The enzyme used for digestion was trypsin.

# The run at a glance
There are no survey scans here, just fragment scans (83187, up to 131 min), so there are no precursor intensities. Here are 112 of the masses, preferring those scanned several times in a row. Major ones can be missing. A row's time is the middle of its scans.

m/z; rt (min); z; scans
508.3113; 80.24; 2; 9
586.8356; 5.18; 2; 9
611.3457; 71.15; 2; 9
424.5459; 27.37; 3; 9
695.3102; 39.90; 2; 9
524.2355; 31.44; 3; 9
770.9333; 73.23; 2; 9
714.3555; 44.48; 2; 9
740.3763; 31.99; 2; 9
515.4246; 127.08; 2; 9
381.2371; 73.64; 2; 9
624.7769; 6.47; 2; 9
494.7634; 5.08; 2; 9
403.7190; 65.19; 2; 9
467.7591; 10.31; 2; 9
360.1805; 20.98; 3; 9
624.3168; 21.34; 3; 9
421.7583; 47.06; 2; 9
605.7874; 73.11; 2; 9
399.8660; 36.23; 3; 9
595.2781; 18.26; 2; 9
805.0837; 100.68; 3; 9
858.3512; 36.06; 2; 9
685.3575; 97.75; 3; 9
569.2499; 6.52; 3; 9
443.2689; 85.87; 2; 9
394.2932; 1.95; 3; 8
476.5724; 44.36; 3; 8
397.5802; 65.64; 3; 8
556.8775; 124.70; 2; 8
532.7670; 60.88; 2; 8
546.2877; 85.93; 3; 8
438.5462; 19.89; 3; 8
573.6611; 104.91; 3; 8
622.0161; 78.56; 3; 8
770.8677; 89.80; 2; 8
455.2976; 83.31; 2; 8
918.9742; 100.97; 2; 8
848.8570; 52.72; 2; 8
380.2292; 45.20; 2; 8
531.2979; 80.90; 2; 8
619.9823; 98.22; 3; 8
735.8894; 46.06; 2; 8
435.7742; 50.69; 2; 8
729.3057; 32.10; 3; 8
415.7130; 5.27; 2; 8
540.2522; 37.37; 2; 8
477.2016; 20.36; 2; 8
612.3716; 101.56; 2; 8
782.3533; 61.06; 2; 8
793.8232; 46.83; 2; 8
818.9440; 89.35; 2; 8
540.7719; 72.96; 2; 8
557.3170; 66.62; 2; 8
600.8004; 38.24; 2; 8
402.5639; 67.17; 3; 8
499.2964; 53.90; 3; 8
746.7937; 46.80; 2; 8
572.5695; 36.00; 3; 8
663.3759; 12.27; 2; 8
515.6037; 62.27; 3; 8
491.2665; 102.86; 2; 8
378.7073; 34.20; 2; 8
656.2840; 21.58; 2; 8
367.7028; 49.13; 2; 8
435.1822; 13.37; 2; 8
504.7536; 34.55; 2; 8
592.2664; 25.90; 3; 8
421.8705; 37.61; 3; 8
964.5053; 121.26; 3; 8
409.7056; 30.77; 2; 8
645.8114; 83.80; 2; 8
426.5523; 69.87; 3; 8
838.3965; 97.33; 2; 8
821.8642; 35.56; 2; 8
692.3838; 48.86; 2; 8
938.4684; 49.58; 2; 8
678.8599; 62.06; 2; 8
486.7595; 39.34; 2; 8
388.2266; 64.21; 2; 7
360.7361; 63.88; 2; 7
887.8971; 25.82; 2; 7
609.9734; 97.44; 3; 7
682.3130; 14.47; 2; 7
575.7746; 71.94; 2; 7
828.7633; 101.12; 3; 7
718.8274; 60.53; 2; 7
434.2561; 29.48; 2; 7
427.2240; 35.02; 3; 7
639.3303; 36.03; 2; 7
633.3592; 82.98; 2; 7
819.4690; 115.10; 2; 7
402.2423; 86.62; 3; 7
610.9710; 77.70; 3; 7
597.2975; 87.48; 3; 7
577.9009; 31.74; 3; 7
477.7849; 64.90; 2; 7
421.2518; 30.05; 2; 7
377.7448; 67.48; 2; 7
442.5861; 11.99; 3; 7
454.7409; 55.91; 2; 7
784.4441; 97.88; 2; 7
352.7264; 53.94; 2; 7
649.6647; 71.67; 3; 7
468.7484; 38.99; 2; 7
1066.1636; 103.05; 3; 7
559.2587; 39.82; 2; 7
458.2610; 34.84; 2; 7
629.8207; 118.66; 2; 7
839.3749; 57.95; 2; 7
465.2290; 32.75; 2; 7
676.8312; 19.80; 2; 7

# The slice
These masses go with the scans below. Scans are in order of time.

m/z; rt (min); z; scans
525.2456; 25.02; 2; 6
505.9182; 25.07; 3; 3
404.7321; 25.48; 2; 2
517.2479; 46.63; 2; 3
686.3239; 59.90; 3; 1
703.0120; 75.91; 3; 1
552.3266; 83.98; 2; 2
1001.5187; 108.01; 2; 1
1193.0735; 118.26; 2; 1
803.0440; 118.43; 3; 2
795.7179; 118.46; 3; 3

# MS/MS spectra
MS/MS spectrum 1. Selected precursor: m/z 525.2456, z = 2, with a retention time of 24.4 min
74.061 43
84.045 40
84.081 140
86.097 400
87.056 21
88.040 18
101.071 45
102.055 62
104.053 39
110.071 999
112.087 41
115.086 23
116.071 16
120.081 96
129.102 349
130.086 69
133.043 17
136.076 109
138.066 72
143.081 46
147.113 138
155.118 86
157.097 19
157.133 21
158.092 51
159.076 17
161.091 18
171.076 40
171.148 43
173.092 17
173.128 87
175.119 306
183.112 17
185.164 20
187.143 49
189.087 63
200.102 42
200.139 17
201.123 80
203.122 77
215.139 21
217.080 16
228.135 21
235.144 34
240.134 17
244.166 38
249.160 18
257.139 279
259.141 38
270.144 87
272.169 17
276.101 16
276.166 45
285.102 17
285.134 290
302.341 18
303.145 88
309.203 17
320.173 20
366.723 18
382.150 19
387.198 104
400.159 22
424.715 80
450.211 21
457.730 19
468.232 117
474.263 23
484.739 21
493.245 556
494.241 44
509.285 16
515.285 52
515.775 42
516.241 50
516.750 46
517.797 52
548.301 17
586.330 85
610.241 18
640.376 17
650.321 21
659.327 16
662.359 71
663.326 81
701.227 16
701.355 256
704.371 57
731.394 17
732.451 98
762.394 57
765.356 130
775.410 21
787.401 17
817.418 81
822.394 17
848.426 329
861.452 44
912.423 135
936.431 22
Proposed peptides:
1) HFDM[Oxidation]NLTR [0.99]
Fragment annotation: 74.061 imm T | 86.097 imm L/I | 87.056 imm N | 88.040 imm D | 104.053 imm M | 110.071 imm H | 112.087 imm R-NH3 | 120.081 imm F | 158.092 y1-NH3 | 175.119 y1 | 257.139 a2 | 259.141 y2-NH3 | 276.166 y2 | 285.134 b2 | 382.150 b3-H2O | 400.159 b3 | 493.245 precursor-CH4SO++ | 516.241 precursor-H2O++ | 586.330 y5-CH4SO | 701.355 y6-CH4SO | 765.356 y6 | 848.426 y7-CH4SO | 912.423 y7

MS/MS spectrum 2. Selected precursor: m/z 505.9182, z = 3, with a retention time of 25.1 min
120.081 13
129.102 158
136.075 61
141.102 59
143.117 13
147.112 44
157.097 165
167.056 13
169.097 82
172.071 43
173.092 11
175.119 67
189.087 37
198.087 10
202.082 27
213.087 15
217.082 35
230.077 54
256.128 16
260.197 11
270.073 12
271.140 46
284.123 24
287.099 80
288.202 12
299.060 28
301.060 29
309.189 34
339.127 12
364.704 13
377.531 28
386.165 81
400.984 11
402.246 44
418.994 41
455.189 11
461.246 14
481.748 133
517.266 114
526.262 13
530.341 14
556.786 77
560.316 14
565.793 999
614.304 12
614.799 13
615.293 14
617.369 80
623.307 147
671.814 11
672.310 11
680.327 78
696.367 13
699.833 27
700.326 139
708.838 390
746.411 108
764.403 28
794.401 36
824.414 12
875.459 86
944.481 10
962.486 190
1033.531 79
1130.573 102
Proposed peptides:
1) VGNDPASEESKNLR [0.99]
Fragment annotation: 129.102 a2 | 141.102 PA-CO internal | 157.097 b2 | 169.097 PA internal | 172.071 GN internal | 175.119 y1 | 189.087 SE-CO internal | 202.082 ND-CO internal | 213.087 DP internal | 217.082 SE internal | 230.077 ND internal | 256.128 PAS internal | 271.140 b3 | 284.123 DPA internal | 287.099 GND internal | 288.202 y2 | 309.189 y5++ | 364.704 y6-H2O++ | 386.165 b4 | 402.246 y3 | 481.748 y8++ | 517.266 y9++ | 530.341 y4 | 556.786 y10-H2O++ | 565.793 y10++ | 614.304 y11-H2O++ | 614.799 y11-NH3++ | 617.369 y5 | 623.307 y11++ | 671.814 y12-NH3++ | 672.310 y12-NH3++ iso1 | 680.327 y12++ | 699.833 y13-H2O++ | 700.326 y13-NH3++ | 708.838 y13++ | 746.411 y6 | 875.459 y7 | 944.481 y8-H2O | 962.486 y8 | 1033.531 y9 | 1130.573 y10

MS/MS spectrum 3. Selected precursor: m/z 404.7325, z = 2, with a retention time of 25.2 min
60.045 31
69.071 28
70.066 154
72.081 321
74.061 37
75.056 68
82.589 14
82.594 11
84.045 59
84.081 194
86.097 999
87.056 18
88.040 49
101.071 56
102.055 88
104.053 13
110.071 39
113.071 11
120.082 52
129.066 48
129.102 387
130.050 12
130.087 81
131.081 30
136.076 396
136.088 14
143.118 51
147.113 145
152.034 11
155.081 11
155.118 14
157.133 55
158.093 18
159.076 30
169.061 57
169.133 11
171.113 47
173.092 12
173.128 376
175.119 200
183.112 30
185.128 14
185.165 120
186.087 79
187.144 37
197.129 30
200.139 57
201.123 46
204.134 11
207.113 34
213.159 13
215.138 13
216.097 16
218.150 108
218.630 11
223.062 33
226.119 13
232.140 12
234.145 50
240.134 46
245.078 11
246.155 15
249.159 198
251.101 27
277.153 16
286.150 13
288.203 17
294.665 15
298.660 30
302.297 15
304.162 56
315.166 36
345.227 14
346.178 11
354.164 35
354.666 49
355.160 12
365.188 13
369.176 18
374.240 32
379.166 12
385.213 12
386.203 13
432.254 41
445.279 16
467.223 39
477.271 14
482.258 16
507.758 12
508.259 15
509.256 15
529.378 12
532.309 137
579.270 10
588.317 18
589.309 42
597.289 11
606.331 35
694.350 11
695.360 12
Proposed peptides:
1) LYSAGVAK [0.85]
Fragment annotation: 60.045 imm S | 72.081 imm V | 84.081 imm K-NH3 | 86.097 imm L/I | 101.071 AG-CO internal | 129.066 AG internal | 129.102 y1-H2O | 130.087 y1-NH3 | 131.081 SA-CO internal | 136.076 imm Y | 143.118 VA-CO internal | 147.113 y1 | 159.076 SA internal | 171.113 VA internal | 200.139 y2-H2O | 201.123 y2-NH3 | 216.097 SAG internal | 218.150 y2 | 249.159 a2 | 251.101 YS internal | 277.153 b2 | 315.166 SAGV internal | 346.178 b3-H2O | 374.240 y4 | 445.279 y5 | 532.309 y6 | 695.360 y7

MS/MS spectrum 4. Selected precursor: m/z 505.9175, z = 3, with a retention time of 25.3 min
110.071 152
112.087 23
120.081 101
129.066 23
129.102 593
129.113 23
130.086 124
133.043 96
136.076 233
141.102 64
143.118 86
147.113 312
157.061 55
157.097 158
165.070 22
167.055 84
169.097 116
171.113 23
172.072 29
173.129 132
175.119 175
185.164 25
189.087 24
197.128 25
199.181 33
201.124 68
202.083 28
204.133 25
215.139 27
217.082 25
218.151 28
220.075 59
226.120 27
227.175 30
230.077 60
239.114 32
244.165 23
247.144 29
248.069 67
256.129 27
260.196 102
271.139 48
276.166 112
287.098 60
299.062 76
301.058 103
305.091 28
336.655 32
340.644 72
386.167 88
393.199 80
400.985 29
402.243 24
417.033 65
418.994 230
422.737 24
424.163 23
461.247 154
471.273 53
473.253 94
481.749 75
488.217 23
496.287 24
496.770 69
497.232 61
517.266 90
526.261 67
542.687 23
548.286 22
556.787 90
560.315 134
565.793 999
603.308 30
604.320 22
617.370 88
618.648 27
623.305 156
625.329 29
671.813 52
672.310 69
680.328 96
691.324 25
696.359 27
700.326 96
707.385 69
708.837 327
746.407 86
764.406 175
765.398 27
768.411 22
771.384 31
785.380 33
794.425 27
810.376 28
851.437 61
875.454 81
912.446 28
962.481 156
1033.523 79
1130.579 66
Same precursor as scan 2 and at about the same time. Recurring here: that scan's y8++, y9, y9++, y10, y10++, y11++, y12++ and y13++.
Proposed peptides:
1) VGNDPASEESKNLR [0.99]
Fragment annotation: 112.087 imm R-NH3 | 129.102 a2 | 129.113 imm R | 141.102 PA-CO internal | 157.097 b2 | 169.097 PA internal | 172.072 GN internal | 175.119 y1 | 189.087 SE-CO internal | 202.083 ND-CO internal | 217.082 SE internal | 230.077 ND internal | 256.129 PAS internal | 271.139 b3 | 287.098 GND internal | 386.167 b4 | 402.243 y3 | 481.749 y8++ | 517.266 y9++ | 556.787 y10-H2O++ | 565.793 y10++ | 617.370 y5 | 623.305 y11++ | 671.813 y12-NH3++ | 672.310 y12-NH3++ iso1 | 680.328 y12++ | 700.326 y13-NH3++ | 708.837 y13++ | 746.407 y6 | 875.454 y7 | 962.481 y8 | 1033.523 y9 | 1130.579 y10

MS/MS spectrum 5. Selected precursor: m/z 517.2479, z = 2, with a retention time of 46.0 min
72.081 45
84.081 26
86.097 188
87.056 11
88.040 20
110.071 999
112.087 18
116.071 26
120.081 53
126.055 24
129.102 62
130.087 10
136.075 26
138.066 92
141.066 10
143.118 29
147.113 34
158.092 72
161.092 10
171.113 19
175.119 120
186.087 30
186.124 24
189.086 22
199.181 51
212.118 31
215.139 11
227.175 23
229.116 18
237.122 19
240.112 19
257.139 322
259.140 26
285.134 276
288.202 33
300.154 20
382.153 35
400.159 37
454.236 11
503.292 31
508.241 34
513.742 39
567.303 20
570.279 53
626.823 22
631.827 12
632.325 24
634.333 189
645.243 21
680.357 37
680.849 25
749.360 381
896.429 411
Compared with scan 1, the neutral mass is about 16.00 Da lighter. The peaks in common include that scan's b2, b3 and y1. Moved by the same mass: that scan's y6 to 749.360, y7 to 896.429.
Proposed peptides:
1) HFDMNLTR [0.99]
Fragment annotation: 86.097 imm L/I | 87.056 imm N | 88.040 imm D | 110.071 imm H | 112.087 imm R-NH3 | 120.081 imm F | 158.092 y1-NH3 | 175.119 y1 | 215.139 LT internal | 257.139 a2 | 259.140 y2-NH3 | 285.134 b2 | 382.153 b3-H2O | 400.159 b3 | 503.292 y4 | 508.241 precursor-H2O++ | 634.333 y5 | 645.243 b5 | 749.360 y6 | 896.429 y7

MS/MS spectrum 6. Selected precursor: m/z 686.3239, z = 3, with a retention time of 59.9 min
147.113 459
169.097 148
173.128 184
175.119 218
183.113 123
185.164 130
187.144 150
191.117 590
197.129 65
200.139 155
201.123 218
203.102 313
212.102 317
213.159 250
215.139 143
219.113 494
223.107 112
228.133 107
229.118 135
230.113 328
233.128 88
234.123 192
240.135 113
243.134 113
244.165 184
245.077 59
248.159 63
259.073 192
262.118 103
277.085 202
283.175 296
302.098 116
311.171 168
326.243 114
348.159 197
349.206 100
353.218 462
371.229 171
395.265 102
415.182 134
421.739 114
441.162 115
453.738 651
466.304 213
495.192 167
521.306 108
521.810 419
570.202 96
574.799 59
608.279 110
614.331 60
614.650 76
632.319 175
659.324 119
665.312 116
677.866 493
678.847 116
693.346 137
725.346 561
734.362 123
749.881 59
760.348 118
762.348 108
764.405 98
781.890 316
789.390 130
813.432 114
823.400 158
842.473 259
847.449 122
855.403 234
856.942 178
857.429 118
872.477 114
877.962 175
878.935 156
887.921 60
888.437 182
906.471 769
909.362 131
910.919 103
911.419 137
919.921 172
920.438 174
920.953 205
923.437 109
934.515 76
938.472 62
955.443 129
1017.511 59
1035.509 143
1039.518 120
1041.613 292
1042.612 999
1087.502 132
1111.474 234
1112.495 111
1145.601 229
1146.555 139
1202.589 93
Proposed peptides:
1) FAEM[Oxidation]LGEDLEPNM[Oxidation]KATTK [0.99]
Fragment annotation: 147.113 y1 | 191.117 a2 | 219.113 b2 | 248.159 y2 | 302.098 GED internal | 348.159 b3 | 349.206 y3 | 415.182 LGED internal | 421.739 y8-CH4SO++ | 453.738 y8++ | 495.192 b4 | 574.799 y10++ | 608.279 b5 | 632.319 y11++ | 693.346 y13-CH4SO++ | 725.346 y13++ | 781.890 y14++ | 842.473 y8-CH4SO | 855.403 y15++ | 887.921 y16-CH4SO++ | 906.471 y8 | 909.362 b8 | 910.919 y16-H2O++ | 911.419 y16-NH3++ | 919.921 y16++ | 955.443 y17++ | 1017.511 y9-H2O | 1035.509 y9

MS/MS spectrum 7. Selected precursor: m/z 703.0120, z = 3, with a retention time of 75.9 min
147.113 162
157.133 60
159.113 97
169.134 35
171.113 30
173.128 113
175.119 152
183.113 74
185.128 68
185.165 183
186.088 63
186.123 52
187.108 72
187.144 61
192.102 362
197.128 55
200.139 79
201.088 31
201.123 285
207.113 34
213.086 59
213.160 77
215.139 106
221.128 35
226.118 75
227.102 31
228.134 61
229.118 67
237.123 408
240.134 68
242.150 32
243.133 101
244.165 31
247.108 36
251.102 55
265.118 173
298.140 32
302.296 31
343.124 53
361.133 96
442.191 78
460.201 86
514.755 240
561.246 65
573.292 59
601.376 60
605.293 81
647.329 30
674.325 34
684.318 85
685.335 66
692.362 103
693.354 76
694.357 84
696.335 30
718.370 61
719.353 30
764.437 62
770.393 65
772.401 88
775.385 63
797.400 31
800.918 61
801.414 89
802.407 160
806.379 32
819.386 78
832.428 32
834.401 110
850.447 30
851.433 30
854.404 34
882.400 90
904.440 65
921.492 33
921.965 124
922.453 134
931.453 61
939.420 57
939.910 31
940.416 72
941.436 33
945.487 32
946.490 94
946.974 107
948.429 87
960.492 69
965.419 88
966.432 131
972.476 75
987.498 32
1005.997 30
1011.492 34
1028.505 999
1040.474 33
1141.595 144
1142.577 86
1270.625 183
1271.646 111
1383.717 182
Proposed peptides: no reliable match

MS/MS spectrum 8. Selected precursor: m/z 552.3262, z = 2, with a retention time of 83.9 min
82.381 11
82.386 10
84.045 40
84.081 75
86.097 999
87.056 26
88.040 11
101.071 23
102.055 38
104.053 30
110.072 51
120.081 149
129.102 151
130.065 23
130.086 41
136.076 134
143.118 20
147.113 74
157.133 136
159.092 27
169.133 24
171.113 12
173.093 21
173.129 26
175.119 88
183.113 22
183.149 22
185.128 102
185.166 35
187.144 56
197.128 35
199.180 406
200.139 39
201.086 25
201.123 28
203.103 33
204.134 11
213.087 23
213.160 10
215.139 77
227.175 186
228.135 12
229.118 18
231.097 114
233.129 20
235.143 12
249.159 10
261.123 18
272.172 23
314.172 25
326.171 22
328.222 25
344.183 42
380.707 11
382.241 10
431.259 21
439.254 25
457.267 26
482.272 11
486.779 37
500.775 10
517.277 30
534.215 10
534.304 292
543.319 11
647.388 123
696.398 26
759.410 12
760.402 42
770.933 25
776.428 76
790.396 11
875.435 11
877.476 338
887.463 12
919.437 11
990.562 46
Proposed peptides:
1) ILTEIPYVR [0.99]
Fragment annotation: 84.045 imm E-H2O | 86.097 imm L/I | 102.055 imm E | 136.076 imm Y | 175.119 y1 | 187.144 LT-CO internal | 197.128 LT-H2O internal | 199.180 a2 | 203.103 TE-CO internal | 213.087 TE-H2O internal | 215.139 LT internal | 227.175 b2 | 231.097 TE internal | 233.129 PY-CO internal | 261.123 PY internal | 326.171 LTE-H2O internal | 328.222 b3 | 344.183 LTE internal | 439.254 b4-H2O | 457.267 b4 | 486.779 y8-H2O++ | 517.277 y4-NH3 | 534.304 y4 | 543.319 precursor-H2O++ | 647.388 y5 | 759.410 y6-NH3 | 776.428 y6 | 877.476 y7 | 990.562 y8

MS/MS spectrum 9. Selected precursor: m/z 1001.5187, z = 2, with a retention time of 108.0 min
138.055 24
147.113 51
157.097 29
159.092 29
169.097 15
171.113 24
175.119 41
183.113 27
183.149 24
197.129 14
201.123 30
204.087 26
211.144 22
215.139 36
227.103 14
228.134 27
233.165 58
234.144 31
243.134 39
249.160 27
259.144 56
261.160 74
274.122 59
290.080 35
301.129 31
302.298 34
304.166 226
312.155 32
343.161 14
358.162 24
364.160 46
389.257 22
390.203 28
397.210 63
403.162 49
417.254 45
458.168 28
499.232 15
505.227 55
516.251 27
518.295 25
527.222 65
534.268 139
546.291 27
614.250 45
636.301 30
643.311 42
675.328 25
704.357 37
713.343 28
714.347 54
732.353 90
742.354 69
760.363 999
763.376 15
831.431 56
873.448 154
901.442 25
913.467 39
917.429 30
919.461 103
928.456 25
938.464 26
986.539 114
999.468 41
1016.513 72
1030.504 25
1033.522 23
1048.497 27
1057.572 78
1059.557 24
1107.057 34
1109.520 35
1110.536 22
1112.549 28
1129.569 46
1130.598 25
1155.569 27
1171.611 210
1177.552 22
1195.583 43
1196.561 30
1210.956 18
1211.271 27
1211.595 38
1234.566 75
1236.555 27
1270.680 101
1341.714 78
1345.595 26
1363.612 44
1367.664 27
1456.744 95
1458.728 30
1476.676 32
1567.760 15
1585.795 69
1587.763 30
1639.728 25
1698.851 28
Proposed peptides:
1) GVFLEDAVNALIPEHYSK [0.99]
Fragment annotation: 147.113 y1 | 157.097 b2 | 171.113 AV internal | 183.149 IP-CO internal | 211.144 IP internal | 215.139 LE-CO internal | 227.103 PE internal | 233.165 FL-CO internal | 234.144 y2 | 243.134 LE internal | 261.160 FL internal | 301.129 HY internal | 304.166 b3 | 358.162 LED internal | 364.160 PEH internal | 389.257 a4 | 390.203 FLE internal | 397.210 y3 | 417.254 b4 | 505.227 FLED internal | 516.251 y4-H2O | 518.295 a5 | 527.222 PEHY internal | 534.268 y4 | 546.291 b5 | 643.311 b6-H2O | 704.357 a7 | 714.347 b7-H2O | 732.353 b7 | 742.354 y6-H2O | 760.363 y6 | 831.431 b8 | 873.448 y7 | 919.461 b17-H2O++ | 928.456 b17++ | 986.539 y8 | 999.468 b10-NH3 | 1016.513 b10 | 1057.572 y9 | 1112.549 b11-NH3 | 1129.569 b11 | 1171.611 y10 | 1270.680 y11 | 1341.714 y12 | 1456.744 y13 | 1567.760 y14-H2O | 1585.795 y14 | 1698.851 y15

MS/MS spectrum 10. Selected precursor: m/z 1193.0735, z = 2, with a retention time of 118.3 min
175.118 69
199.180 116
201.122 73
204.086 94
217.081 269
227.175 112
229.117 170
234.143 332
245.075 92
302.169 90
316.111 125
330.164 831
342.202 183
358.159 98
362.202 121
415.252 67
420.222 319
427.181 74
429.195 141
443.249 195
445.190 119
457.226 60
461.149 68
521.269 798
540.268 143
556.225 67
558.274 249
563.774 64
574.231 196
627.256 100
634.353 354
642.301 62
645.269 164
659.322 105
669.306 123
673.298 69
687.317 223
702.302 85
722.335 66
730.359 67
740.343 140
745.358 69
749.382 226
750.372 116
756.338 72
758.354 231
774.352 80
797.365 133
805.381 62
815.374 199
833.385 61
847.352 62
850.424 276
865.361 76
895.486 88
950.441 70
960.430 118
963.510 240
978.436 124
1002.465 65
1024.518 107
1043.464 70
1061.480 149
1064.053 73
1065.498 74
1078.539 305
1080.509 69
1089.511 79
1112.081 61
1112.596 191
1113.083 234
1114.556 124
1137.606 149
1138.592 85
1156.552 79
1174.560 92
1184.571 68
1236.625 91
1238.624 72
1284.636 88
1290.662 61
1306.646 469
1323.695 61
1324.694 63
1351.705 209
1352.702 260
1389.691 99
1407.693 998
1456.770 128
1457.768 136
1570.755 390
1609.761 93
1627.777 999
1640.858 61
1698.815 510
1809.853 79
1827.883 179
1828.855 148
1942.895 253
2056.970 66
Proposed peptides:
1) TDILDEAGYTIDDLTDITWSK [0.99]
Fragment annotation: 199.180 IL-CO internal | 201.122 DI-CO internal | 217.081 b2 | 227.175 IL internal | 229.117 DI internal | 234.143 y2 | 245.075 DE internal | 302.169 a3 | 316.111 DEA internal | 330.164 b3 | 342.202 DIL internal | 358.159 LDE internal | 415.252 a4 | 420.222 y3 | 429.195 LDEA internal | 443.249 b4 | 445.190 TIDD internal | 457.226 DILD internal | 521.269 y4 | 540.268 b5-H2O | 558.274 b5 | 634.353 y5 | 659.322 a6 | 669.306 b6-H2O | 687.317 b6 | 730.359 a7 | 740.343 b7-H2O | 749.382 y6 | 758.354 b7 | 797.365 b8-H2O | 805.381 y14-H2O++ | 815.374 b8 | 850.424 y7 | 950.441 a9 | 960.430 b9-H2O | 963.510 y8 | 978.436 b9 | 1061.480 b10-H2O | 1078.539 y9 | 1174.560 b11-H2O | 1306.646 y11 | 1389.691 y12-H2O | 1407.693 y12 | 1570.755 y13 | 1609.761 y14-H2O | 1627.777 y14 | 1698.815 y15 | 1809.853 y16-H2O | 1942.895 y17

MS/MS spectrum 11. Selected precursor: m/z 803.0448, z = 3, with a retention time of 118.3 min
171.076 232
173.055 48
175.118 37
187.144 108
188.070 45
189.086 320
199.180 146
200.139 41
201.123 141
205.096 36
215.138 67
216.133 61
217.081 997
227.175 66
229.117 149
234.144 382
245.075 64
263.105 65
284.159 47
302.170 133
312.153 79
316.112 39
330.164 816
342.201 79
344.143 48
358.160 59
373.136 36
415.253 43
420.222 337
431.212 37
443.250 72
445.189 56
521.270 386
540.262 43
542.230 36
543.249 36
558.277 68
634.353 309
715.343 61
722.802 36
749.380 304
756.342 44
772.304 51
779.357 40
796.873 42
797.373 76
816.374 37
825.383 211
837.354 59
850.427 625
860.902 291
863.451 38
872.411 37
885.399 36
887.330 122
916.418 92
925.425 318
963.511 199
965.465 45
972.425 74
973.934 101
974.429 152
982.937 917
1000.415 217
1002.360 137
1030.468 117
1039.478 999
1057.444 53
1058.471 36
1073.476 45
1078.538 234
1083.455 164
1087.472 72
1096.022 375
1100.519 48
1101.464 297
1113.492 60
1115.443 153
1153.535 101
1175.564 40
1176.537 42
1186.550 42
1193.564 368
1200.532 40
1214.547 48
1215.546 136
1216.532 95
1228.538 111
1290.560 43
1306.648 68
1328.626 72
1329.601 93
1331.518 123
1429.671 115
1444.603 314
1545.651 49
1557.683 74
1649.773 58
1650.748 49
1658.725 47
Proposed peptides: none found

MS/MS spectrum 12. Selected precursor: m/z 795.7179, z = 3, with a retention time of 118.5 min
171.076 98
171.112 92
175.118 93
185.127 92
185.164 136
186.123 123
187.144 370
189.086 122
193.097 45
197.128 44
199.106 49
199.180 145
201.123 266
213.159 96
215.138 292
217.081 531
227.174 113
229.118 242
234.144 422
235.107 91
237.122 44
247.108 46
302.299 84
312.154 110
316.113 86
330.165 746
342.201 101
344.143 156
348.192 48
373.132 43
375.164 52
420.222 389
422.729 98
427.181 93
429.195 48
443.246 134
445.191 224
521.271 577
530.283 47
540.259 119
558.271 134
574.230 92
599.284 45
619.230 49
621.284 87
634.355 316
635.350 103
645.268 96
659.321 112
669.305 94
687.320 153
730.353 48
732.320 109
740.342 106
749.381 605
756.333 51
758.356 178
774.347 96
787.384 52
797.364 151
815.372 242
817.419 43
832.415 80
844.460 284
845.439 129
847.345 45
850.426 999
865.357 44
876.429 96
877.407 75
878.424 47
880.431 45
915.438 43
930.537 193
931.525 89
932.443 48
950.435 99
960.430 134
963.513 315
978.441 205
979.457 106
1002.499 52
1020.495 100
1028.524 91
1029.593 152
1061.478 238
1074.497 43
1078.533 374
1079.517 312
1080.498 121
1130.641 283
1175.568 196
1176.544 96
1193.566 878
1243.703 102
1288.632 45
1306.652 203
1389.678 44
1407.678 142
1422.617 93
Same neutral mass as scan 10, in a different charge state and at about the same time. Shared peaks include that scan's y4, y5, y6, y7, y8, y9, y11 and y12.
Proposed peptides:
1) TDILDEAGYTIDDLTDITWSK [0.99]
Fragment annotation: 187.144 TI-CO internal | 189.086 a2 | 197.128 TI-H2O internal | 199.180 IL-CO internal | 201.123 DI-CO internal | 215.138 TI internal | 217.081 b2 | 227.174 IL internal | 229.118 DI internal | 234.144 y2 | 312.154 b3-H2O | 316.113 DEA internal | 330.165 b3 | 342.201 DIL internal | 344.143 IDD internal | 373.132 DEAG internal | 375.164 TWS internal | 420.222 y3 | 429.195 LDEA internal | 443.246 b4 | 445.191 TIDD internal | 521.271 y4 | 530.283 a5 | 540.259 b5-H2O | 558.271 b5 | 634.355 y5 | 659.321 a6 | 669.305 b6-H2O | 687.320 b6 | 740.342 b7-H2O | 749.381 y6 | 758.356 b7 | 787.384 a8 | 797.364 b8-H2O | 815.372 b8 | 832.415 y7-H2O | 850.426 y7 | 960.430 b9-H2O | 963.513 y8 | 978.441 b9 | 1061.478 b10-H2O | 1078.533 y9 | 1175.568 y10-H2O | 1176.544 y10-NH3 | 1193.566 y10 | 1288.632 y11-H2O | 1306.652 y11 | 1389.678 y12-H2O | 1407.678 y12 | 1422.617 b13

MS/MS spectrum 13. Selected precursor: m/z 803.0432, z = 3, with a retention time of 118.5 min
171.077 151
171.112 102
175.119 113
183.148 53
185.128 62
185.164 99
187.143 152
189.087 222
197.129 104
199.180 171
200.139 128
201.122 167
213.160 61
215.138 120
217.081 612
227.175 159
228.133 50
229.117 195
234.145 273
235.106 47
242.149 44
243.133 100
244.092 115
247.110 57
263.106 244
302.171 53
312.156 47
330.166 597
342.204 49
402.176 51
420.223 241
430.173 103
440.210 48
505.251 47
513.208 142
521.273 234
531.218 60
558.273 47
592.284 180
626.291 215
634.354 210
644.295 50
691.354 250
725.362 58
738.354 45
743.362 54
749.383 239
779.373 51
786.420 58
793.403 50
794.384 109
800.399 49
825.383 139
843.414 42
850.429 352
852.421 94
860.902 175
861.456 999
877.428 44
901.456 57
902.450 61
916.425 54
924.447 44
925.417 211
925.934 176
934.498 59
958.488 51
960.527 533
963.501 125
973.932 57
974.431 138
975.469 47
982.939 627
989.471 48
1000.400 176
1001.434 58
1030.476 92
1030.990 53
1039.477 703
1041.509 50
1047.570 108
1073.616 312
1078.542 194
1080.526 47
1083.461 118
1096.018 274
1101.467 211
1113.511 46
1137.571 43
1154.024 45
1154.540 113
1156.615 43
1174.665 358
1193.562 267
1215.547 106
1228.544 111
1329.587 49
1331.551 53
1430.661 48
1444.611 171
Relative to scan 10, the neutral mass is about 21.98 Da heavier. Recurring here: that scan's y2, y3, y4, y5, y6, y7, y8 and y9.
Proposed peptides:
1) TDILDEAGYTIDDLTDITWSK with a sodium ion in place of a proton (+21.982 Da) (unlocalised) [0.90]
Fragment annotation: 187.143 TI-CO internal | 189.087 a2 | 197.129 TI-H2O internal | 199.180 IL-CO internal | 201.122 DI-CO internal | 215.138 TI internal | 217.081 b2 | 227.175 IL internal | 229.117 DI internal | 234.145 y2 | 302.171 a3 | 312.156 b3-H2O | 330.166 b3 | 342.204 DIL internal | 420.223 y3 | 521.273 y4 | 558.273 b5 | 634.354 y5 | 749.383 y6 | 825.383 y14++ | 850.429 y7 | 860.902 y15++ | 916.425 y16-H2O++ | 925.417 y16++ | 963.501 y8 | 973.932 y17-H2O++ | 974.431 y17-NH3++ | 982.939 y17++ | 1030.476 y18-H2O++ | 1039.477 y18++ | 1078.542 y9 | 1096.018 y19++ | 1215.547 y10 | 1329.587 b12 | 1444.611 b13

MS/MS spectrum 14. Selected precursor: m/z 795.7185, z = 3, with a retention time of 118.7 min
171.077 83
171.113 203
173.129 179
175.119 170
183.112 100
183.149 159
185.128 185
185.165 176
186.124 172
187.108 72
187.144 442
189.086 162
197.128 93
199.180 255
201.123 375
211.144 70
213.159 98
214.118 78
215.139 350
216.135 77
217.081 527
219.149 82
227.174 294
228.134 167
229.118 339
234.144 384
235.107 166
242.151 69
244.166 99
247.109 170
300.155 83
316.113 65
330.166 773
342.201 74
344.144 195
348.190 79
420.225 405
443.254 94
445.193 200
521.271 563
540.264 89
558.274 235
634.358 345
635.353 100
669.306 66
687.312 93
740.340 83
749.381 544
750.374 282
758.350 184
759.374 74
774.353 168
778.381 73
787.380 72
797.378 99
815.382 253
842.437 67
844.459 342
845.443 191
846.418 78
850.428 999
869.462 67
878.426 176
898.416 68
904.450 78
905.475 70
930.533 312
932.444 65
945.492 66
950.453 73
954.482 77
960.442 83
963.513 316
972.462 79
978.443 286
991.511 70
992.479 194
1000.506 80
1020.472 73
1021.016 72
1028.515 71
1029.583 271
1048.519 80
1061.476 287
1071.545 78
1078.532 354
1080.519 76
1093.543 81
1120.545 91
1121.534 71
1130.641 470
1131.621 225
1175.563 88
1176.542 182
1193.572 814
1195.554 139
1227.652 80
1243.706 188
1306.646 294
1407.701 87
The same neutral mass as scan 10, at another charge and at about the same time. Shared peaks include that scan's y4, y5, y6, y7, y8, y9, y11 and y12.
Proposed peptides:
1) TDILDEAGYTIDDLTDITWSK [0.99]
Fragment annotation: 187.144 TI-CO internal | 189.086 a2 | 197.128 TI-H2O internal | 199.180 IL-CO internal | 201.123 DI-CO internal | 215.139 TI internal | 216.135 y2-H2O | 217.081 b2 | 227.174 IL internal | 229.118 DI internal | 234.144 y2 | 316.113 DEA internal | 330.166 b3 | 342.201 DIL internal | 344.144 IDD internal | 420.225 y3 | 443.254 b4 | 445.193 TIDD internal | 521.271 y4 | 540.264 b5-H2O | 558.274 b5 | 634.358 y5 | 669.306 b6-H2O | 687.312 b6 | 740.340 b7-H2O | 749.381 y6 | 758.350 b7 | 787.380 a8 | 797.378 b8-H2O | 815.382 b8 | 850.428 y7 | 945.492 y8-H2O | 960.442 b9-H2O | 963.513 y8 | 978.443 b9 | 1061.476 b10-H2O | 1078.532 y9 | 1175.563 y10-H2O | 1176.542 y10-NH3 | 1193.572 y10 | 1306.646 y11 | 1407.701 y12

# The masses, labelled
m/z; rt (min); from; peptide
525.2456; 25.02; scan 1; HFDM[Oxidation]NLTR
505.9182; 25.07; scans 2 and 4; VGNDPASEESKNLR
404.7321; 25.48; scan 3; LYSAGVAK
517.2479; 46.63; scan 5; HFDMNLTR
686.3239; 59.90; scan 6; FAEM[Oxidation]LGEDLEPNM[Oxidation]KATTK
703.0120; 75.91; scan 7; no label
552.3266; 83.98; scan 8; ILTEIPYVR
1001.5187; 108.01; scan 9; GVFLEDAVNALIPEHYSK
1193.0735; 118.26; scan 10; TDILDEAGYTIDDLTDITWSK
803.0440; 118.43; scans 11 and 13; TDILDEAGYTIDDLTDITWSK with a sodium ion in place of a proton (+21.982 Da); the site is not settled
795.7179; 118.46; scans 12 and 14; TDILDEAGYTIDDLTDITWSK